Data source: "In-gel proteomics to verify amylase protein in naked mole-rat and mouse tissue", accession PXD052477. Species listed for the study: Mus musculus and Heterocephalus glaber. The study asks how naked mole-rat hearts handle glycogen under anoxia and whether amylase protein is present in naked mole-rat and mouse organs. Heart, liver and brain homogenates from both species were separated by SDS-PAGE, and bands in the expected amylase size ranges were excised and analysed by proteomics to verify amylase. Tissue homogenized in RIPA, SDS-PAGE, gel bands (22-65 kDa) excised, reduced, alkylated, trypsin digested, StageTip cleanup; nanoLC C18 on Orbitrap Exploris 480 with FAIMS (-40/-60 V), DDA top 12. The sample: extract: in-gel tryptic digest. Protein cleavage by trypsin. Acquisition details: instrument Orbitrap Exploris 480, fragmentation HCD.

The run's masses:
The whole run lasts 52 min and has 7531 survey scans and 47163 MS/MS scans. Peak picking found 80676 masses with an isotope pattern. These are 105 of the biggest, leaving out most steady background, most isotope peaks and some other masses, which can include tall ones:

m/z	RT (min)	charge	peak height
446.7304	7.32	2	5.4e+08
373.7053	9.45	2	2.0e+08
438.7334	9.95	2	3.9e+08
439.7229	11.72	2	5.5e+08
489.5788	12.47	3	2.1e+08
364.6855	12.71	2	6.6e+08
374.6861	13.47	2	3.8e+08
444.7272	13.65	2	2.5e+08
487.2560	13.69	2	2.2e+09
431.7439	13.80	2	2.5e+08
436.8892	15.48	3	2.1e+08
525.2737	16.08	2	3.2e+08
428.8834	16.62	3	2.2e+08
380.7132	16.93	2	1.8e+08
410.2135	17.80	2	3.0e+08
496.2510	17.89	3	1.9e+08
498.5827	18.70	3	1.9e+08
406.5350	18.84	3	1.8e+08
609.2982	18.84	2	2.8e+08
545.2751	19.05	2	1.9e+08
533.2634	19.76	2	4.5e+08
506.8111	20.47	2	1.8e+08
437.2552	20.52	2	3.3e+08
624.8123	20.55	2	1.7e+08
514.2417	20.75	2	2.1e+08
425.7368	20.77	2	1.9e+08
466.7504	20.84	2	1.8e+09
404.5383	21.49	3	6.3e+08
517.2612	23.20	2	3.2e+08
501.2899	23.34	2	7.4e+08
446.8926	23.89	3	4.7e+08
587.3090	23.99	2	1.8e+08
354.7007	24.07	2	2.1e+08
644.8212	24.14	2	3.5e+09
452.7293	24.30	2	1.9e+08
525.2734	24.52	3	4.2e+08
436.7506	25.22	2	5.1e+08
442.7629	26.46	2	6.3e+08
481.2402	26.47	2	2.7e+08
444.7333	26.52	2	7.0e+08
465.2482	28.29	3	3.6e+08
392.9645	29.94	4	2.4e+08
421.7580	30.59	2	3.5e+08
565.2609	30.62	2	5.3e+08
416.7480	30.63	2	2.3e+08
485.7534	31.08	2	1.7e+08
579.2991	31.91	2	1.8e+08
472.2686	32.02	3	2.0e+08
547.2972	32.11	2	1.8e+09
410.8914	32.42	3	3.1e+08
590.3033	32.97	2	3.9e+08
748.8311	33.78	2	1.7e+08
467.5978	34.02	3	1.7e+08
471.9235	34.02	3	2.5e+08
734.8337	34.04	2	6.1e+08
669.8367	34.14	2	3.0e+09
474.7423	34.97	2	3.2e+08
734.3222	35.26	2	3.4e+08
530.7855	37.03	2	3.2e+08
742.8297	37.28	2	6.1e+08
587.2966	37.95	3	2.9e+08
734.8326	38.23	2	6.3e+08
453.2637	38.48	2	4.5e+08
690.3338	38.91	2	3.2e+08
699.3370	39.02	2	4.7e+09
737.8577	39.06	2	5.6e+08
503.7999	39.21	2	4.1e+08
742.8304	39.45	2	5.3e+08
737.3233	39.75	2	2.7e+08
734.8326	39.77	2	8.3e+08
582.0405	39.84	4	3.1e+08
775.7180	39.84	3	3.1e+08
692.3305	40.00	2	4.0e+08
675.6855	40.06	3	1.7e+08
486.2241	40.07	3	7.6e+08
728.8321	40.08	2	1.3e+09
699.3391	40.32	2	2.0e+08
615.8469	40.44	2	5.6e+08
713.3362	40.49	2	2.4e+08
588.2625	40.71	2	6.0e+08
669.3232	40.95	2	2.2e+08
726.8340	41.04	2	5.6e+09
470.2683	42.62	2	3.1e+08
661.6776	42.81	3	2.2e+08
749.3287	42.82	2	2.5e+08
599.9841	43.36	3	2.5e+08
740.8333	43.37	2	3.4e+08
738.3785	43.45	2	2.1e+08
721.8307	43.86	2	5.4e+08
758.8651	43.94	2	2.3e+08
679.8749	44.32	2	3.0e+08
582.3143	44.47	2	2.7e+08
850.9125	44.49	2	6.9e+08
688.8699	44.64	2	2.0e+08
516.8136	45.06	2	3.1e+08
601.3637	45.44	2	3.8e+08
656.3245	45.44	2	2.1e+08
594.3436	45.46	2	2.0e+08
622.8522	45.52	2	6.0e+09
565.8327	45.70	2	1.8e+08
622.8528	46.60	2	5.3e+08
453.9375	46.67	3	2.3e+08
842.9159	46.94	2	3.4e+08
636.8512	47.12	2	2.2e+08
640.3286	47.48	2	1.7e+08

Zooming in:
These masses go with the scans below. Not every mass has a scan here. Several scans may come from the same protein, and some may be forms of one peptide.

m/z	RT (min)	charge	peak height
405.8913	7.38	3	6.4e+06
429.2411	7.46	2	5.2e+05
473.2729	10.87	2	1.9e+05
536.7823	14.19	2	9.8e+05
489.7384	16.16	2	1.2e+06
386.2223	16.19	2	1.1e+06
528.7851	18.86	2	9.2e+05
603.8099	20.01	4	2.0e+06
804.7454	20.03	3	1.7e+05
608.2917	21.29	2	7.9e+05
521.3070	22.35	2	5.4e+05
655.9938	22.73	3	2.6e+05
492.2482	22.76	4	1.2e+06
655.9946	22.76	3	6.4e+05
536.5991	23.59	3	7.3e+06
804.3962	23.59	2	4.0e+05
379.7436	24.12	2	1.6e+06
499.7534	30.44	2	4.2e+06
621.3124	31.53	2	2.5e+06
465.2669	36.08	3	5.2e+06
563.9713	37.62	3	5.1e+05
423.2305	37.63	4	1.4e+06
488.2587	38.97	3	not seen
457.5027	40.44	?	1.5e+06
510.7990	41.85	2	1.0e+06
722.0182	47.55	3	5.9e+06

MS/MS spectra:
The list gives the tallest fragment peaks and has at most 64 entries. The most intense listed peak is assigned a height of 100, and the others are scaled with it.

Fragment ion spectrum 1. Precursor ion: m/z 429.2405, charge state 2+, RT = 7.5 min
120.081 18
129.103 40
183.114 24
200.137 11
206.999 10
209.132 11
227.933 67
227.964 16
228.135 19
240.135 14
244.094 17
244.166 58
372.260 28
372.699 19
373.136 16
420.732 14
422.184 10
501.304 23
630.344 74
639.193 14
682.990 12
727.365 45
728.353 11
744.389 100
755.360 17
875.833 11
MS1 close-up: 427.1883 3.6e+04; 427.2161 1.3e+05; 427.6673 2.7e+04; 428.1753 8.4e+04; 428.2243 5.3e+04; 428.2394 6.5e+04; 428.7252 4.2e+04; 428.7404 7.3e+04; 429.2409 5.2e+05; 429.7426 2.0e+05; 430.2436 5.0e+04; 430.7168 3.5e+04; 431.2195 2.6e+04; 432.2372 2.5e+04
First choice: LNEEKPK [secure]
Marked peaks: y1-H2O = 129.10 | a2 = 200.14 | b2 = 228.14 | internal-NE = 244.09 | y2 = 244.17 | y3 = 372.26 | y6++ = 372.70 | internal-NEE = 373.14 | y4 = 501.30 | y5 = 630.34 | y6-NH3 = 727.37 | y6 = 744.39

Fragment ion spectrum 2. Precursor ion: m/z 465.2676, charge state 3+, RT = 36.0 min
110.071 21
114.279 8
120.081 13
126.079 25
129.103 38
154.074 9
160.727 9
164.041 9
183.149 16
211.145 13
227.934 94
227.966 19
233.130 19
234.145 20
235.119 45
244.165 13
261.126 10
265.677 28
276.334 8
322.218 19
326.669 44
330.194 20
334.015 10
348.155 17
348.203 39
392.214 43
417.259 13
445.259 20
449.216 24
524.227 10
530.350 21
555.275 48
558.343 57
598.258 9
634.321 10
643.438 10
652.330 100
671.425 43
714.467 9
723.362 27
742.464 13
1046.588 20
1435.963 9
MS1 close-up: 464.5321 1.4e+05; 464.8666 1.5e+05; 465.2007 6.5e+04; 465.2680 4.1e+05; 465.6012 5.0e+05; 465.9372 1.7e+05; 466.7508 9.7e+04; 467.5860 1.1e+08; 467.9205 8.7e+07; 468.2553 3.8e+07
First choice: IPHPLIAPYSASK [secure]
Marked peaks: immonium H = 110.07 | y1-H2O = 129.10 | a2 = 183.15 | b2 = 211.15 | internal-PY-CO = 233.13 | y2 = 234.15 | internal-PH = 235.12 | internal-PY = 261.13 | y6++ = 326.67 | b3-H2O = 330.19 | internal-PYS = 348.16 | b3 = 348.20 | y4 = 392.21 | a4 = 417.26 | b4 = 445.26 | y5 = 555.28 | b5 = 558.34 | y6-H2O = 634.32 | y6 = 652.33 | b6 = 671.43 | a7 = 714.47 | y7 = 723.36 | b7 = 742.46 | y10 = 1046.59

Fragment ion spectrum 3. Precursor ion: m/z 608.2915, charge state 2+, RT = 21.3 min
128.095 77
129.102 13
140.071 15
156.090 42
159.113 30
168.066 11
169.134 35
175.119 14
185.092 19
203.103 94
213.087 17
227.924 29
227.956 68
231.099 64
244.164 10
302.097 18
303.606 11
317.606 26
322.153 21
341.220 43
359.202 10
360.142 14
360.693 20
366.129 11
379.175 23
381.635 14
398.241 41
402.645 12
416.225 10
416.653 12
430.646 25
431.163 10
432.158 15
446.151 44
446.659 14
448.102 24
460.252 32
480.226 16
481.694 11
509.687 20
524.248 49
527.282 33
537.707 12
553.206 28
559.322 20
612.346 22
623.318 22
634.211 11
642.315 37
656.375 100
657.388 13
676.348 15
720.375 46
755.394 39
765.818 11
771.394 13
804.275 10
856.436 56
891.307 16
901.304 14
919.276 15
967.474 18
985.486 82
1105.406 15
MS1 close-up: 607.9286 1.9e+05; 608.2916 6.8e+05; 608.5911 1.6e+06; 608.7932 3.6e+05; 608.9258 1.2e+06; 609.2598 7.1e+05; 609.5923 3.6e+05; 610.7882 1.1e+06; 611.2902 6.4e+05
First choice: TEETLDEGPPK [secure]
Marked peaks: y1-H2O = 129.10 | a2 = 203.10 | b2-H2O = 213.09 | b2 = 231.10 | y2 = 244.16 | internal-DEG = 302.10 | y3 = 341.22 | b3 = 360.14 | y4 = 398.24 | y5 = 527.28 | y6 = 642.32 | y7 = 755.39 | y8 = 856.44 | y9-H2O = 967.47 | y9 = 985.49

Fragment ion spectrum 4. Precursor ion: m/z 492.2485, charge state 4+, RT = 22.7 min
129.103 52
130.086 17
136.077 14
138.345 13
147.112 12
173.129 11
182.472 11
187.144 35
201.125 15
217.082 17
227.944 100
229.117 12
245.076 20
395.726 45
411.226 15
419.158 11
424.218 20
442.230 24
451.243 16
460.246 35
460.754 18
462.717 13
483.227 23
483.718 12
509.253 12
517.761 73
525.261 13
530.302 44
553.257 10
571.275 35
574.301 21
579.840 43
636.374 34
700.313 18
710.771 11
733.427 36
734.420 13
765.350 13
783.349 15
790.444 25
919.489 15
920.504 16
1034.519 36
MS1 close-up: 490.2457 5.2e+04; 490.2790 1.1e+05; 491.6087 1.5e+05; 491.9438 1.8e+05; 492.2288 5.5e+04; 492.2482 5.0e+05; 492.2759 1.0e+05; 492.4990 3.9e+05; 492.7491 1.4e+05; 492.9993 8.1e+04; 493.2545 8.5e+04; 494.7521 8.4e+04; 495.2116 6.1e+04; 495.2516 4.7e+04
First choice: ETKTEETLDEGPPKYTK [secure]
Marked peaks: y1-H2O = 129.10 | y1-NH3 = 130.09 | immonium Y = 136.08 | y1 = 147.11 | internal-LD-CO = 201.13 | internal-DE-CO = 217.08 | internal-LD = 229.12 | internal-DE = 245.08 | y7++ = 395.73 | y3 = 411.23 | b4-H2O = 442.23 | y8-H2O++ = 451.24 | b4 = 460.25 | y9-NH3++ = 509.25 | y9++ = 517.76 | b5-H2O = 571.28 | y10++ = 574.30 | y5 = 636.37 | b6-H2O = 700.31 | y6 = 733.43 | y7 = 790.44 | y8 = 919.49 | y9 = 1034.52

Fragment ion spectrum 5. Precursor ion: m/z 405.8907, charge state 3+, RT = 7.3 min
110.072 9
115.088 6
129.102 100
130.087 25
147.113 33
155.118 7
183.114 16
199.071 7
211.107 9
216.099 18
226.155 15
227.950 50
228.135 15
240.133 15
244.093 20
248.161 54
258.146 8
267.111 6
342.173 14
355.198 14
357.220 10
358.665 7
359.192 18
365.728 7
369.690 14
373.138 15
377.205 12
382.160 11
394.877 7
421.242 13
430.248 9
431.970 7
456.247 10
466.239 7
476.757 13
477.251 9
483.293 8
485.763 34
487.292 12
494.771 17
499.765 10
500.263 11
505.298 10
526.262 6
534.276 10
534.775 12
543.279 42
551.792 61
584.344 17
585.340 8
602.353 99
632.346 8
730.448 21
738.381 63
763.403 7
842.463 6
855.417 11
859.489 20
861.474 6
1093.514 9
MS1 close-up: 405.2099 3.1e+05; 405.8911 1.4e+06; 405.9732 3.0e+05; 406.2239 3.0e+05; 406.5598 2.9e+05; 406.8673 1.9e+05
Against scan 1, the neutral mass is about 358.18 Da heavier. The peaks in common include that scan's b2. Shifted by that mass, divided by the ion's charge: scan 1's y2 to 602.35 (y5 here), y3 to 730.45 (y6 here), y4 to 859.49 (y7 here), y6++ to 551.79 (y9++ here).
First choice: LNEEKPKETK [secure]
Marked peaks: y1-H2O = 129.10 | y1-NH3 = 130.09 | y1 = 147.11 | b2-NH3 = 211.11 | internal-NE-CO = 216.10 | internal-KP = 226.16 | b2 = 228.14 | internal-EK-H2O = 240.13 | internal-NE = 244.09 | y2 = 248.16 | internal-EK = 258.15 | internal-EKP = 355.20 | y3-H2O = 359.19 | y6++ = 365.73 | internal-NEE = 373.14 | y3 = 377.21 | y7-H2O++ = 421.24 | y7++ = 430.25 | internal-PKET = 456.25 | internal-EKPK = 483.29 | y8-H2O++ = 485.76 | y4-H2O = 487.29 | y8++ = 494.77 | y4 = 505.30 | y9-NH3++ = 543.28 | y9++ = 551.79 | y5-H2O = 584.34 | y5 = 602.35 | y6 = 730.45 | y7-NH3 = 842.46 | y7 = 859.49

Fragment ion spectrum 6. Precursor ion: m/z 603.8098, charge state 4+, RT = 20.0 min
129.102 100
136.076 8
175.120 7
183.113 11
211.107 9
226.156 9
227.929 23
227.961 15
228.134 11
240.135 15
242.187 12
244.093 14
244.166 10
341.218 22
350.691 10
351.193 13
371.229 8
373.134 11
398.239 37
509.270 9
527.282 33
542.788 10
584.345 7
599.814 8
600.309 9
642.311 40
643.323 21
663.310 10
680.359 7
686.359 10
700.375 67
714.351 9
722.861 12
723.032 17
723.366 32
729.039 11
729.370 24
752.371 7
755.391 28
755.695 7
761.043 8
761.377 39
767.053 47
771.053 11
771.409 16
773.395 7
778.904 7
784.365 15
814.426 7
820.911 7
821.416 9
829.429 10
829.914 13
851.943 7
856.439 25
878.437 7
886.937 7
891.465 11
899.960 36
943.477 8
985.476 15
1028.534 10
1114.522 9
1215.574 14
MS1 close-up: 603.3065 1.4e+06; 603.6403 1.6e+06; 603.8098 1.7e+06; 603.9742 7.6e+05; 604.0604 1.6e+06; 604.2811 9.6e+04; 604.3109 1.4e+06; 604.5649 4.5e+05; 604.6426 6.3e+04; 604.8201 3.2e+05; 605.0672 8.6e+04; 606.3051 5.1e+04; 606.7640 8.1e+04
Against scan 3, the neutral mass is about 1196.64 Da heavier. Recurring here: that scan's y2, y3, y4, y5, y6, y7, y8 and y9.
First choice: LNEEKPKETKTEETLDEGPPK [secure]
Marked peaks: y1-H2O = 129.10 | b2-NH3 = 211.11 | y2-H2O = 226.16 | b2 = 228.13 | internal-NE = 244.09 | y2 = 244.17 | y3 = 341.22 | internal-NEE = 373.13 | y4 = 398.24 | y5-H2O = 509.27 | y5 = 527.28 | internal-PKETK = 584.35 | y16+++ = 600.31 | y6 = 642.31 | y13-NH3++ = 714.35 | y13++ = 722.86 | y19+++ = 729.04 | y19+++ iso1 = 729.37 | y7 = 755.39 | y20+++ = 767.05 | b13++ = 778.90 | b14-NH3++ = 820.91 | b14-NH3++ iso1 = 821.42 | b14++ = 829.43 | y8 = 856.44 | y16++ = 899.96 | b16++ = 943.48 | y9 = 985.48 | y18++ = 1028.53 | y10 = 1114.52 | y11 = 1215.57

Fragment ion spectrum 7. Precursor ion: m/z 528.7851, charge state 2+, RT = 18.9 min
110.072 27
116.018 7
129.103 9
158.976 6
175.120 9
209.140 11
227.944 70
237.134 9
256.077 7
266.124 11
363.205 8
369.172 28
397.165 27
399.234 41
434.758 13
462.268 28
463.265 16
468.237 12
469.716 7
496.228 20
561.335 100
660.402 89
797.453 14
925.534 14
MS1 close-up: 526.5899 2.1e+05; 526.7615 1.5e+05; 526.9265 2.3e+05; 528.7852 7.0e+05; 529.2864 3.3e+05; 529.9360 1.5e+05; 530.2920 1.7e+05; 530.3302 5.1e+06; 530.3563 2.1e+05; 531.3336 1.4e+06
First choice: MGAHVVVTSR [secure]
Marked peaks: immonium H = 110.07 | y1 = 175.12 | internal-HV-CO = 209.14 | internal-HV = 237.13 | internal-GAH = 266.12 | y3 = 363.21 | a4 = 369.17 | b4 = 397.17 | y7++ = 399.23 | y8++ = 434.76 | y4 = 462.27 | y9++ = 463.27 | a5 = 468.24 | b5 = 496.23 | y5 = 561.34 | y6 = 660.40 | y7 = 797.45 | y9 = 925.53

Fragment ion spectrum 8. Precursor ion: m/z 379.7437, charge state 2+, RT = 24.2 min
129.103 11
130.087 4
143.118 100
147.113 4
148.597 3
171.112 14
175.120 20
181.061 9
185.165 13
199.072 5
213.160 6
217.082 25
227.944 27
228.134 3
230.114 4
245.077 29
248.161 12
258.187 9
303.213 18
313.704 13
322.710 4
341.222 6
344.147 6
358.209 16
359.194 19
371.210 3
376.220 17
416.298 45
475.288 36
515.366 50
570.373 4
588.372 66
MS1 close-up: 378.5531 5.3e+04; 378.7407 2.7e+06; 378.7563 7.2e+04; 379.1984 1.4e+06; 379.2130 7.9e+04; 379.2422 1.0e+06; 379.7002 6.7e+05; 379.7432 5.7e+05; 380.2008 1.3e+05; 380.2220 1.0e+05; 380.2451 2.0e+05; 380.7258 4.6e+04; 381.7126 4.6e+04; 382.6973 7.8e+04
First choice: GILVQTK [probable]
Marked peaks: y1-H2O = 129.10 | y1-NH3 = 130.09 | a2 = 143.12 | y1 = 147.11 | b2 = 171.11 | internal-LV-CO = 185.17 | internal-LV = 213.16 | internal-VQ = 228.13 | internal-QT = 230.11 | y2 = 248.16 | internal-LVQ = 341.22 | y3-H2O = 358.21 | y3-NH3 = 359.19 | y3 = 376.22 | y4 = 475.29 | y5 = 588.37

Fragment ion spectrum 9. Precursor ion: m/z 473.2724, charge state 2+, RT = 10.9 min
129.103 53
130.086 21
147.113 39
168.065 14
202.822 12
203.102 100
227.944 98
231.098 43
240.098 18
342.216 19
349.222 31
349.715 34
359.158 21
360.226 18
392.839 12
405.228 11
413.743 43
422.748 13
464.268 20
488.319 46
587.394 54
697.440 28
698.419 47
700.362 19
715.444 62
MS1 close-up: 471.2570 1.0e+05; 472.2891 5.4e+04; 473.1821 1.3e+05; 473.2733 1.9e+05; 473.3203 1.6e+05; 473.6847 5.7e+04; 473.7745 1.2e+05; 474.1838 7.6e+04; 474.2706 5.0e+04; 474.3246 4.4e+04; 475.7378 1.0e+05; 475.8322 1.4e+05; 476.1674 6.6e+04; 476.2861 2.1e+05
First choice: TEQVKNVK [secure]
Marked peaks: y1-H2O = 129.10 | y1-NH3 = 130.09 | y1 = 147.11 | a2 = 203.10 | b2 = 231.10 | y3-H2O = 342.22 | y6-NH3++ = 349.72 | b3 = 359.16 | y3 = 360.23 | y7-H2O++ = 413.74 | y7++ = 422.75 | precursor-H2O++ = 464.27 | y4 = 488.32 | y5 = 587.39 | y6-NH3 = 698.42 | b6 = 700.36 | y6 = 715.44

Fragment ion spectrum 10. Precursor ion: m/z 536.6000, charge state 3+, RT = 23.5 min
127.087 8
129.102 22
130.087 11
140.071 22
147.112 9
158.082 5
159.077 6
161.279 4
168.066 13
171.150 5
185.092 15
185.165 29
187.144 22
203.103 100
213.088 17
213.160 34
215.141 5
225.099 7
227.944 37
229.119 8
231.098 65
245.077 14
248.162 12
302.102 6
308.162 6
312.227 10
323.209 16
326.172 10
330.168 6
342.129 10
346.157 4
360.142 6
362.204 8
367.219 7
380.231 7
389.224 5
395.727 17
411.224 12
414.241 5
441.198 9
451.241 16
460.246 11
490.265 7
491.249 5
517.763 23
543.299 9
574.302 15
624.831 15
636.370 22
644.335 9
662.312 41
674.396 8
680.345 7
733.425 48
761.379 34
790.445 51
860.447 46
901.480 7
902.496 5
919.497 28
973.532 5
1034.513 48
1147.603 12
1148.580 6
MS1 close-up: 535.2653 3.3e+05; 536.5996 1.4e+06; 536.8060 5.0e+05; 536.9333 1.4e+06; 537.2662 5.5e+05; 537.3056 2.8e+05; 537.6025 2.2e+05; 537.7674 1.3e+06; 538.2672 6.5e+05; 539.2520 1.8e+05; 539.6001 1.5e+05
Relative to scan 4, this peptide measures about 358.19 Da lighter. Recurring here: that scan's y5, y6, y7, y7++, y8, y9, y9++ and y10++.
First choice: TEETLDEGPPKYTK [secure]
Marked peaks: y1-H2O = 129.10 | y1-NH3 = 130.09 | y1 = 147.11 | internal-TL-CO = 187.14 | a2 = 203.10 | b2-H2O = 213.09 | internal-TL = 215.14 | internal-LD = 229.12 | b2 = 231.10 | internal-DE = 245.08 | y2 = 248.16 | internal-PPK = 323.21 | internal-TLD = 330.17 | b3-H2O = 342.13 | b3 = 360.14 | y6++ = 367.22 | internal-GPPK = 380.23 | y7++ = 395.73 | y3 = 411.22 | y8-H2O++ = 451.24 | y8++ = 460.25 | y9++ = 517.76 | y10++ = 574.30 | y11++ = 624.83 | y5 = 636.37 | y12-H2O++ = 680.35 | y6 = 733.43 | y7 = 790.45 | y8-H2O = 901.48 | y8 = 919.50 | y9 = 1034.51 | y10 = 1147.60
Likely interfering peptide: VIVVGDQSAGK, 2+, precursor 536.80. Ions: b2 = 213.16 | b3 = 312.23 | y4 = 362.20 | y5 = 490.27 | y7 = 662.31 | y8 = 761.38 | y9 = 860.45 | y10 = 973.53

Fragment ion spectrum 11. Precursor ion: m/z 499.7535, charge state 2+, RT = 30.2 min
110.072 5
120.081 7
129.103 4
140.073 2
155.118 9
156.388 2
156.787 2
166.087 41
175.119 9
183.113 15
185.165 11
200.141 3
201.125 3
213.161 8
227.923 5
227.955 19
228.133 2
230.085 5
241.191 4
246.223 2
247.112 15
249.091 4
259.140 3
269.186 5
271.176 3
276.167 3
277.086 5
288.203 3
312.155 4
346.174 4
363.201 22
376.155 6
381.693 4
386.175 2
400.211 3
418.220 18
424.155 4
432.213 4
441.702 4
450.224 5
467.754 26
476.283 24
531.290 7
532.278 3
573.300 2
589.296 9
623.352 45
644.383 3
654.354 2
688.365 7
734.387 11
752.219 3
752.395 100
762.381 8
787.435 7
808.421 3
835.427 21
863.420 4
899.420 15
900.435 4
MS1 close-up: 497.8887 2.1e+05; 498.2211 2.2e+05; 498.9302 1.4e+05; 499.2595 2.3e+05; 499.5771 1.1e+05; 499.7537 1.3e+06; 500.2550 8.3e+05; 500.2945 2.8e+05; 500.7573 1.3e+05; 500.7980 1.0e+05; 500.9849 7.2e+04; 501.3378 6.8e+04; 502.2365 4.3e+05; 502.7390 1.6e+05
First choice: VM[Oxidation]EFLSTR [secure]
Marked peaks: immonium F = 120.08 | y1 = 175.12 | b2-CH4SO = 183.11 | internal-LS = 201.13 | b2 = 247.11 | internal-M[Oxidation]E-CO = 249.09 | y2-NH3 = 259.14 | y2 = 276.17 | internal-M[Oxidation]E = 277.09 | b3-CH4SO = 312.16 | y3-NH3 = 346.17 | y3 = 363.20 | b3 = 376.16 | y7-CH4SO++ = 418.22 | internal-M[Oxidation]EF = 424.16 | y7-NH3++ = 441.70 | y7++ = 450.22 | precursor-CH4SO++ = 467.75 | y4 = 476.28 | y5 = 623.35 | y6-H2O = 734.39 | y6 = 752.40 | y7-CH4SO = 835.43

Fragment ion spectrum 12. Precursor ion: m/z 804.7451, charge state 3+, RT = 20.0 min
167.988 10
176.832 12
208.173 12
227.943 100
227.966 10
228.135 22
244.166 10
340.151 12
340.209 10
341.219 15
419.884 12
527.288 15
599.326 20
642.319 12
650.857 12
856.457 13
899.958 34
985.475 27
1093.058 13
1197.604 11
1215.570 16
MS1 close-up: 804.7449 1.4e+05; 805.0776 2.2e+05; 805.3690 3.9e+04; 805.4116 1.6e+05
Same neutral mass as scan 6, at another charge and at about the same time. Shared peaks include that scan's y2, y3, y5, y6, y8, y9, y11 and y16++.
First choice: LNEEKPKETKTEETLDEGPPK [probable]
Marked peaks: b2 = 228.14 | y2 = 244.17 | b3-NH3 = 340.15 | y3 = 341.22 | y5 = 527.29 | b10++ = 599.33 | y6 = 642.32 | y8 = 856.46 | y16++ = 899.96 | y9 = 985.48 | y19++ = 1093.06 | y11 = 1215.57

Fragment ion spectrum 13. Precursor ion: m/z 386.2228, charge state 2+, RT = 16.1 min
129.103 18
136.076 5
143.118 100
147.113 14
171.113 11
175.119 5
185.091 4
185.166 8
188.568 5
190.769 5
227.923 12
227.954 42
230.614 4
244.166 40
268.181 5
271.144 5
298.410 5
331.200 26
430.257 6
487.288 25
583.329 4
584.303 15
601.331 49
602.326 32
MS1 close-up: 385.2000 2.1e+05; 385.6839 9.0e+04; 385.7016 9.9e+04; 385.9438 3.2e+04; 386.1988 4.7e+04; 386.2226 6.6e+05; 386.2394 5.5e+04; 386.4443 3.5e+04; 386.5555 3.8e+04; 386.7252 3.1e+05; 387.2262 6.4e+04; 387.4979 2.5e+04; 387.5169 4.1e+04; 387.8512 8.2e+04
First choice: GINGVSPK [secure]
Marked peaks: y1-H2O = 129.10 | a2 = 143.12 | y1 = 147.11 | b2 = 171.11 | internal-SP = 185.09 | y2 = 244.17 | y3 = 331.20 | y5 = 487.29 | y6-NH3 = 584.30 | y6 = 601.33

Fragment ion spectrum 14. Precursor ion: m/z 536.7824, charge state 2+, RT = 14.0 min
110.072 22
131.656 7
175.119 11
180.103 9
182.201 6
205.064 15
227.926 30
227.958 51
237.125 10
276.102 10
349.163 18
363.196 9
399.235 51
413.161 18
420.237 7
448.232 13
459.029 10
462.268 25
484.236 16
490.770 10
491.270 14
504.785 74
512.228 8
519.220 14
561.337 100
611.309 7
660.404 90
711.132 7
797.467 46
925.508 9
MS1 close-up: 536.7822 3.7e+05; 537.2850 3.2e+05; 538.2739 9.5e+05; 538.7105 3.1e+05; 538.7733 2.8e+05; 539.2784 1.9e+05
Against scan 7, this peptide measures about 15.99 Da heavier. Recurring here: that scan's y1, y3, y4, y5, y6, y7 and y7++. Shifted by that mass: scan 7's b4 to 413.16, b5 to 512.23.
First choice: M[Oxidation]GAHVVVTSR [secure]
Marked peaks: immonium H = 110.07 | y1 = 175.12 | b2 = 205.06 | b3 = 276.10 | b4-CH4SO = 349.16 | y3 = 363.20 | y7++ = 399.24 | b4 = 413.16 | b5-CH4SO = 448.23 | y4 = 462.27 | a5 = 484.24 | precursor-CH4SO++ = 504.79 | b5 = 512.23 | y5 = 561.34 | y6 = 660.40 | y7 = 797.47

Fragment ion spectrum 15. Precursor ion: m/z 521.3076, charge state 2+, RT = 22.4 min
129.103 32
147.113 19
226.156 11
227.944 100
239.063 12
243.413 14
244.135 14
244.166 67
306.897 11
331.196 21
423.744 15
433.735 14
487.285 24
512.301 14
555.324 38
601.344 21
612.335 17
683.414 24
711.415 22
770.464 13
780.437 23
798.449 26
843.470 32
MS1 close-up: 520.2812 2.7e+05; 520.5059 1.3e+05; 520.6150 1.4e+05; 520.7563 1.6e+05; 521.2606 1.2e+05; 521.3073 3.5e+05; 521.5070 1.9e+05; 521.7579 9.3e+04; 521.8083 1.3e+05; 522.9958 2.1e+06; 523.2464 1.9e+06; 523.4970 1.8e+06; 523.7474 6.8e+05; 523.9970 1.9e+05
Relative to scan 13, this peptide measures about 270.17 Da heavier. The peaks in common include scan 13's y1, y2, y3 and y5.
First choice: IRGIN[Deamidated]GVSPK [secure]
Marked peaks: y1-H2O = 129.10 | y1 = 147.11 | y2-H2O = 226.16 | y2 = 244.17 | y3 = 331.20 | y5 = 487.29 | precursor-H2O++ = 512.30 | b5 = 555.32 | b7 = 711.42 | b8-H2O = 780.44 | b8 = 798.45

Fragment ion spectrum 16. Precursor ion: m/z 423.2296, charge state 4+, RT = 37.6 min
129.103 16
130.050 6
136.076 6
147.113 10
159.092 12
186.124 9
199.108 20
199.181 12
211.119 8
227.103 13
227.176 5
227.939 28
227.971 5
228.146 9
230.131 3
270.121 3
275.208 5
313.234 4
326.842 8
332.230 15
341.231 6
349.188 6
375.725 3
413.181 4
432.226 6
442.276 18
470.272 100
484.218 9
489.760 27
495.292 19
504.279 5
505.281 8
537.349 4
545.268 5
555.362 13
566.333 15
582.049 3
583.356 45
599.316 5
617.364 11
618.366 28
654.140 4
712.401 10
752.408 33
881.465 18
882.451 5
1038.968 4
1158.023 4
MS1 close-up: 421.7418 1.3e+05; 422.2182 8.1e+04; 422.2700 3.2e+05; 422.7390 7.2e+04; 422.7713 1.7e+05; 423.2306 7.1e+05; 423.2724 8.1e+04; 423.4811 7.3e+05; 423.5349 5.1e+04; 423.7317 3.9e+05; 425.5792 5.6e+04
First choice: ARLEIEPEWAYGKK [secure]
Marked peaks: y1-H2O = 129.10 | immonium Y = 136.08 | y1 = 147.11 | immonium W = 159.09 | internal-GK = 186.12 | internal-EP-CO = 199.11 | b2-NH3 = 211.12 | internal-EP = 227.10 | b2 = 228.15 | y2 = 275.21 | a3 = 313.23 | y8+++ = 326.84 | y3 = 332.23 | b3 = 341.23 | internal-YGK = 349.19 | internal-PEW = 413.18 | y7-H2O++ = 432.23 | a4 = 442.28 | b4 = 470.27 | internal-PEWA = 484.22 | y8++ = 489.76 | y4 = 495.29 | y9-H2O++ = 545.27 | a5 = 555.36 | y5 = 566.33 | b5 = 583.36 | b6 = 712.40 | y6 = 752.41 | y7 = 881.47

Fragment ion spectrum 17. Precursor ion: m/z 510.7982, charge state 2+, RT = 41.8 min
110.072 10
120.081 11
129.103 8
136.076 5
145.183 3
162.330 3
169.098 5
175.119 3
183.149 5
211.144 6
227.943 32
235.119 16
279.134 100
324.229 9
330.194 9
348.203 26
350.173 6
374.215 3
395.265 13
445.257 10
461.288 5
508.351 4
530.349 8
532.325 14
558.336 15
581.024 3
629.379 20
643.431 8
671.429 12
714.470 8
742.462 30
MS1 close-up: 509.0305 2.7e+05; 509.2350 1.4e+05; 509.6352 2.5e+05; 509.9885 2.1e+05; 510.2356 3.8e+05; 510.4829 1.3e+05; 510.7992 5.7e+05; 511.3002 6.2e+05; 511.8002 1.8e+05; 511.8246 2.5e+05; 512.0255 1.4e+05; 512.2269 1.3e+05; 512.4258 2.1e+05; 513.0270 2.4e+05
Against scan 2, this peptide measures about 373.20 Da lighter. Recurring here: scan 2's b2, b3, b4, b5, b6 and b7. Shifted by that mass: scan 2's y6 to 279.13 (y2 here).
First choice: IPHPLIAPY [secure]
Marked peaks: immonium H = 110.07 | immonium Y = 136.08 | internal-AP = 169.10 | a2 = 183.15 | b2 = 211.14 | internal-PH = 235.12 | y2 = 279.13 | internal-PLI = 324.23 | b3-H2O = 330.19 | b3 = 348.20 | y3 = 350.17 | internal-PLIA = 395.27 | b4 = 445.26 | internal-HPLI = 461.29 | a5 = 530.35 | b5 = 558.34 | internal-PHPLIA = 629.38 | a6 = 643.43 | b6 = 671.43 | a7 = 714.47 | b7 = 742.46

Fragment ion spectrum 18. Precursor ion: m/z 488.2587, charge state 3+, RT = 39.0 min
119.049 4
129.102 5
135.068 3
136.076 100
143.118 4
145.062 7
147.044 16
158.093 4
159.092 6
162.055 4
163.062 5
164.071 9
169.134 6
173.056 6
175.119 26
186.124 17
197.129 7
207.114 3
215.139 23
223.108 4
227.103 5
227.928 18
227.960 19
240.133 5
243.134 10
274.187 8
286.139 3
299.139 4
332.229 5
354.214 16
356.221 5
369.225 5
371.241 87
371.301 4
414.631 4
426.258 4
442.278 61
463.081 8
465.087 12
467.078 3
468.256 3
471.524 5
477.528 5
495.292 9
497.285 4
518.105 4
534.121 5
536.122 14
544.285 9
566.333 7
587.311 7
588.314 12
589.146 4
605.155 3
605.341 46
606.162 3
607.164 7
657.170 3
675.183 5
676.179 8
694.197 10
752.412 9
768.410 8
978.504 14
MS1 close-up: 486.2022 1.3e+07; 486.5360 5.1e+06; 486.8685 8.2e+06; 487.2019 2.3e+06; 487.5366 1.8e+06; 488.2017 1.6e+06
Relative to scan 16, this peptide measures about 227.14 Da lighter. Recurring here: scan 16's y3, y4, y5 and y6. Moved by the same mass: scan 16's b4 to 243.13 (b2 here), b5 to 356.22 (b3 here).
First choice: LEIEPEWAYGKK [secure]
Marked peaks: y1-H2O = 129.10 | immonium Y = 136.08 | immonium W = 159.09 | a2 = 215.14 | b2 = 243.13 | y3 = 332.23 | b3 = 356.22 | y4 = 495.29 | y5 = 566.33 | y6 = 752.41 | y8 = 978.50

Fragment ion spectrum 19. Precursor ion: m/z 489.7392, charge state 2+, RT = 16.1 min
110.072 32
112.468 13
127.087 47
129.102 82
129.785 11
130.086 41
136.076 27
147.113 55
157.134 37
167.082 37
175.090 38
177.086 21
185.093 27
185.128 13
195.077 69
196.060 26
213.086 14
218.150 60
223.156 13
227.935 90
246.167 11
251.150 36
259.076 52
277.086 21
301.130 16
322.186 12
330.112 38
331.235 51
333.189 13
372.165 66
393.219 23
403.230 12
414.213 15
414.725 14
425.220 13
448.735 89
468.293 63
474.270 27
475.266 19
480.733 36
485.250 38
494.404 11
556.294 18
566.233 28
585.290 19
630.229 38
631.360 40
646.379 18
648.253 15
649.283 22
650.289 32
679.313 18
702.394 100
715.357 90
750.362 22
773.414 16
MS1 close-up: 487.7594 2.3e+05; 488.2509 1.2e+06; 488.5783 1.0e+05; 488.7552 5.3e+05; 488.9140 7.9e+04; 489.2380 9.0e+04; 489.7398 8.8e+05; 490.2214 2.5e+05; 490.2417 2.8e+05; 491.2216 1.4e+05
First choice: EM[Oxidation]AYHLAK [secure]
Marked peaks: immonium H = 110.07 | y1-H2O = 129.10 | y1-NH3 = 130.09 | immonium Y = 136.08 | y1 = 147.11 | b2-CH4SO = 213.09 | y2 = 218.15 | b2-H2O = 259.08 | b2 = 277.09 | internal-HLA = 322.19 | b3-H2O = 330.11 | y3 = 331.24 | b6-H2O++ = 372.17 | y7-CH4SO++ = 393.22 | internal-YHL = 414.21 | y7++ = 425.22 | y4 = 468.29 | precursor-H2O++ = 480.73 | internal-AYHL = 485.25 | b5-H2O = 630.23 | y5 = 631.36 | b5 = 648.25 | y6 = 702.39

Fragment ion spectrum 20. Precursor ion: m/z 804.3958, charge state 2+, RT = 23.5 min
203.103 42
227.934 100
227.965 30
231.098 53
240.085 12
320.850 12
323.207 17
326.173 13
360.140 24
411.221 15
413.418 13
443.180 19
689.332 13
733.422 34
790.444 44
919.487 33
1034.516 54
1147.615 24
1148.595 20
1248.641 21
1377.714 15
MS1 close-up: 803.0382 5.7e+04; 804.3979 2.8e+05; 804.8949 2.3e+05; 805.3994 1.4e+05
The same neutral mass as scan 10, in a different charge state and at about the same time. Shared peaks include that scan's b2, b3, y3, y6, y7, y8 and y9.
First choice: TEETLDEGPPKYTK [secure]
Marked peaks: a2 = 203.10 | b2 = 231.10 | internal-PPK = 323.21 | b3 = 360.14 | y3 = 411.22 | b4-H2O = 443.18 | y6 = 733.42 | y7 = 790.44 | y8 = 919.49 | y9 = 1034.52 | y11 = 1248.64

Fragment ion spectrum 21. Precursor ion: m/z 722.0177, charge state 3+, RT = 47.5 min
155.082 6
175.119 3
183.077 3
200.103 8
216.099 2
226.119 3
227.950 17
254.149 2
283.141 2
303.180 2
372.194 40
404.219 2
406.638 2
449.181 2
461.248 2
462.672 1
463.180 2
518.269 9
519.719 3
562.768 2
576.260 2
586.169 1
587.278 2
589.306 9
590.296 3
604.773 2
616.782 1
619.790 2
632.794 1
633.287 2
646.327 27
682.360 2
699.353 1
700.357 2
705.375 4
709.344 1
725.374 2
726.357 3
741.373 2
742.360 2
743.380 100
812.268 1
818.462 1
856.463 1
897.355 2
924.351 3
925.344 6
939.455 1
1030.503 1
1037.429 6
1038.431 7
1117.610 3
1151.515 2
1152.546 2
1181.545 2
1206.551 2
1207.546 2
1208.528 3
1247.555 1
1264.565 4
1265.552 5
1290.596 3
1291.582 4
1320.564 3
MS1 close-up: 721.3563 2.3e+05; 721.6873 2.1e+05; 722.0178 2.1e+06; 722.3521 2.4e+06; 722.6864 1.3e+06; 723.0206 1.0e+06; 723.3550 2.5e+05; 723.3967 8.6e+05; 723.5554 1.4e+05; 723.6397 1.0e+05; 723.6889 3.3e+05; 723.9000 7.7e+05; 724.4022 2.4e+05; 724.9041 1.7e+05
First choice: none found

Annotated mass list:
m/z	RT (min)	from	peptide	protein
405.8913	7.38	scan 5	LNEEKPKETK	FKBP3
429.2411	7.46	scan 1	LNEEKPK	FKBP3
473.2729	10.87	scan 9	TEQVKNVK	FKBP3
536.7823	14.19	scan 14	M[Oxidation]GAHVVVTSR	HSD11B1
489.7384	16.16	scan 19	EM[Oxidation]AYHLAK	HSD11B1
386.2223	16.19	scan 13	GINGVSPK	Rpl7
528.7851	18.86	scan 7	MGAHVVVTSR	HSD11B1
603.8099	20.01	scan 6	LNEEKPKETKTEETLDEGPPK	FKBP3
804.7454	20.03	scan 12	LNEEKPKETKTEETLDEGPPK	FKBP3
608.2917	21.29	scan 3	TEETLDEGPPK	FKBP3
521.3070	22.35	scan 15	IRGIN[Deamidated]GVSPK	Rpl7
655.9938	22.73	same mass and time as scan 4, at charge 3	ETKTEETLDEGPPKYTK	FKBP3
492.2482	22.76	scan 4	ETKTEETLDEGPPKYTK	FKBP3
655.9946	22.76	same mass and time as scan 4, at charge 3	ETKTEETLDEGPPKYTK	FKBP3
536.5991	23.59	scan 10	TEETLDEGPPKYTK	FKBP3
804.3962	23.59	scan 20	TEETLDEGPPKYTK	FKBP3
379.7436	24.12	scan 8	GILVQTK	H1-2
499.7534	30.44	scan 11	VM[Oxidation]EFLSTR	HSD11B1
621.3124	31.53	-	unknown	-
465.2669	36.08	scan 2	IPHPLIAPYSASK	HSD11B1
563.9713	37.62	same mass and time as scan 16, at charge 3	ARLEIEPEWAYGKK	FKBP3
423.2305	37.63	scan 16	ARLEIEPEWAYGKK	FKBP3
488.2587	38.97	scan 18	LEIEPEWAYGKK	FKBP3
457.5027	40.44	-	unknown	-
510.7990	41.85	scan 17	IPHPLIAPY	HSD11B1
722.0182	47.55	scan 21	unknown	-

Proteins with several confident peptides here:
- Scans 1, 3, 4, 5, 6, 9, 10, 12, 16, 18 and 20: 9 peptides of peptidylprolyl isomerase (FKBP3, G5BUQ7, Heterocephalus glaber). These scans cover residues 82-113 and 188-201 of its 224 residues.
- Scans 2, 7, 11, 14, 17 and 19: 5 peptides of 11-beta-hydroxysteroid dehydrogenase 1 (HSD11B1, A0A0P6J787, Heterocephalus glaber). These scans cover residues 83-100, 209-221 and 309-316 of its 330 residues.
- Scans 13 and 15: 2 peptides of Large ribosomal subunit protein uL30 (Rpl7, P14148, Mus musculus). These scans cover residues 117-126 of its 270 residues.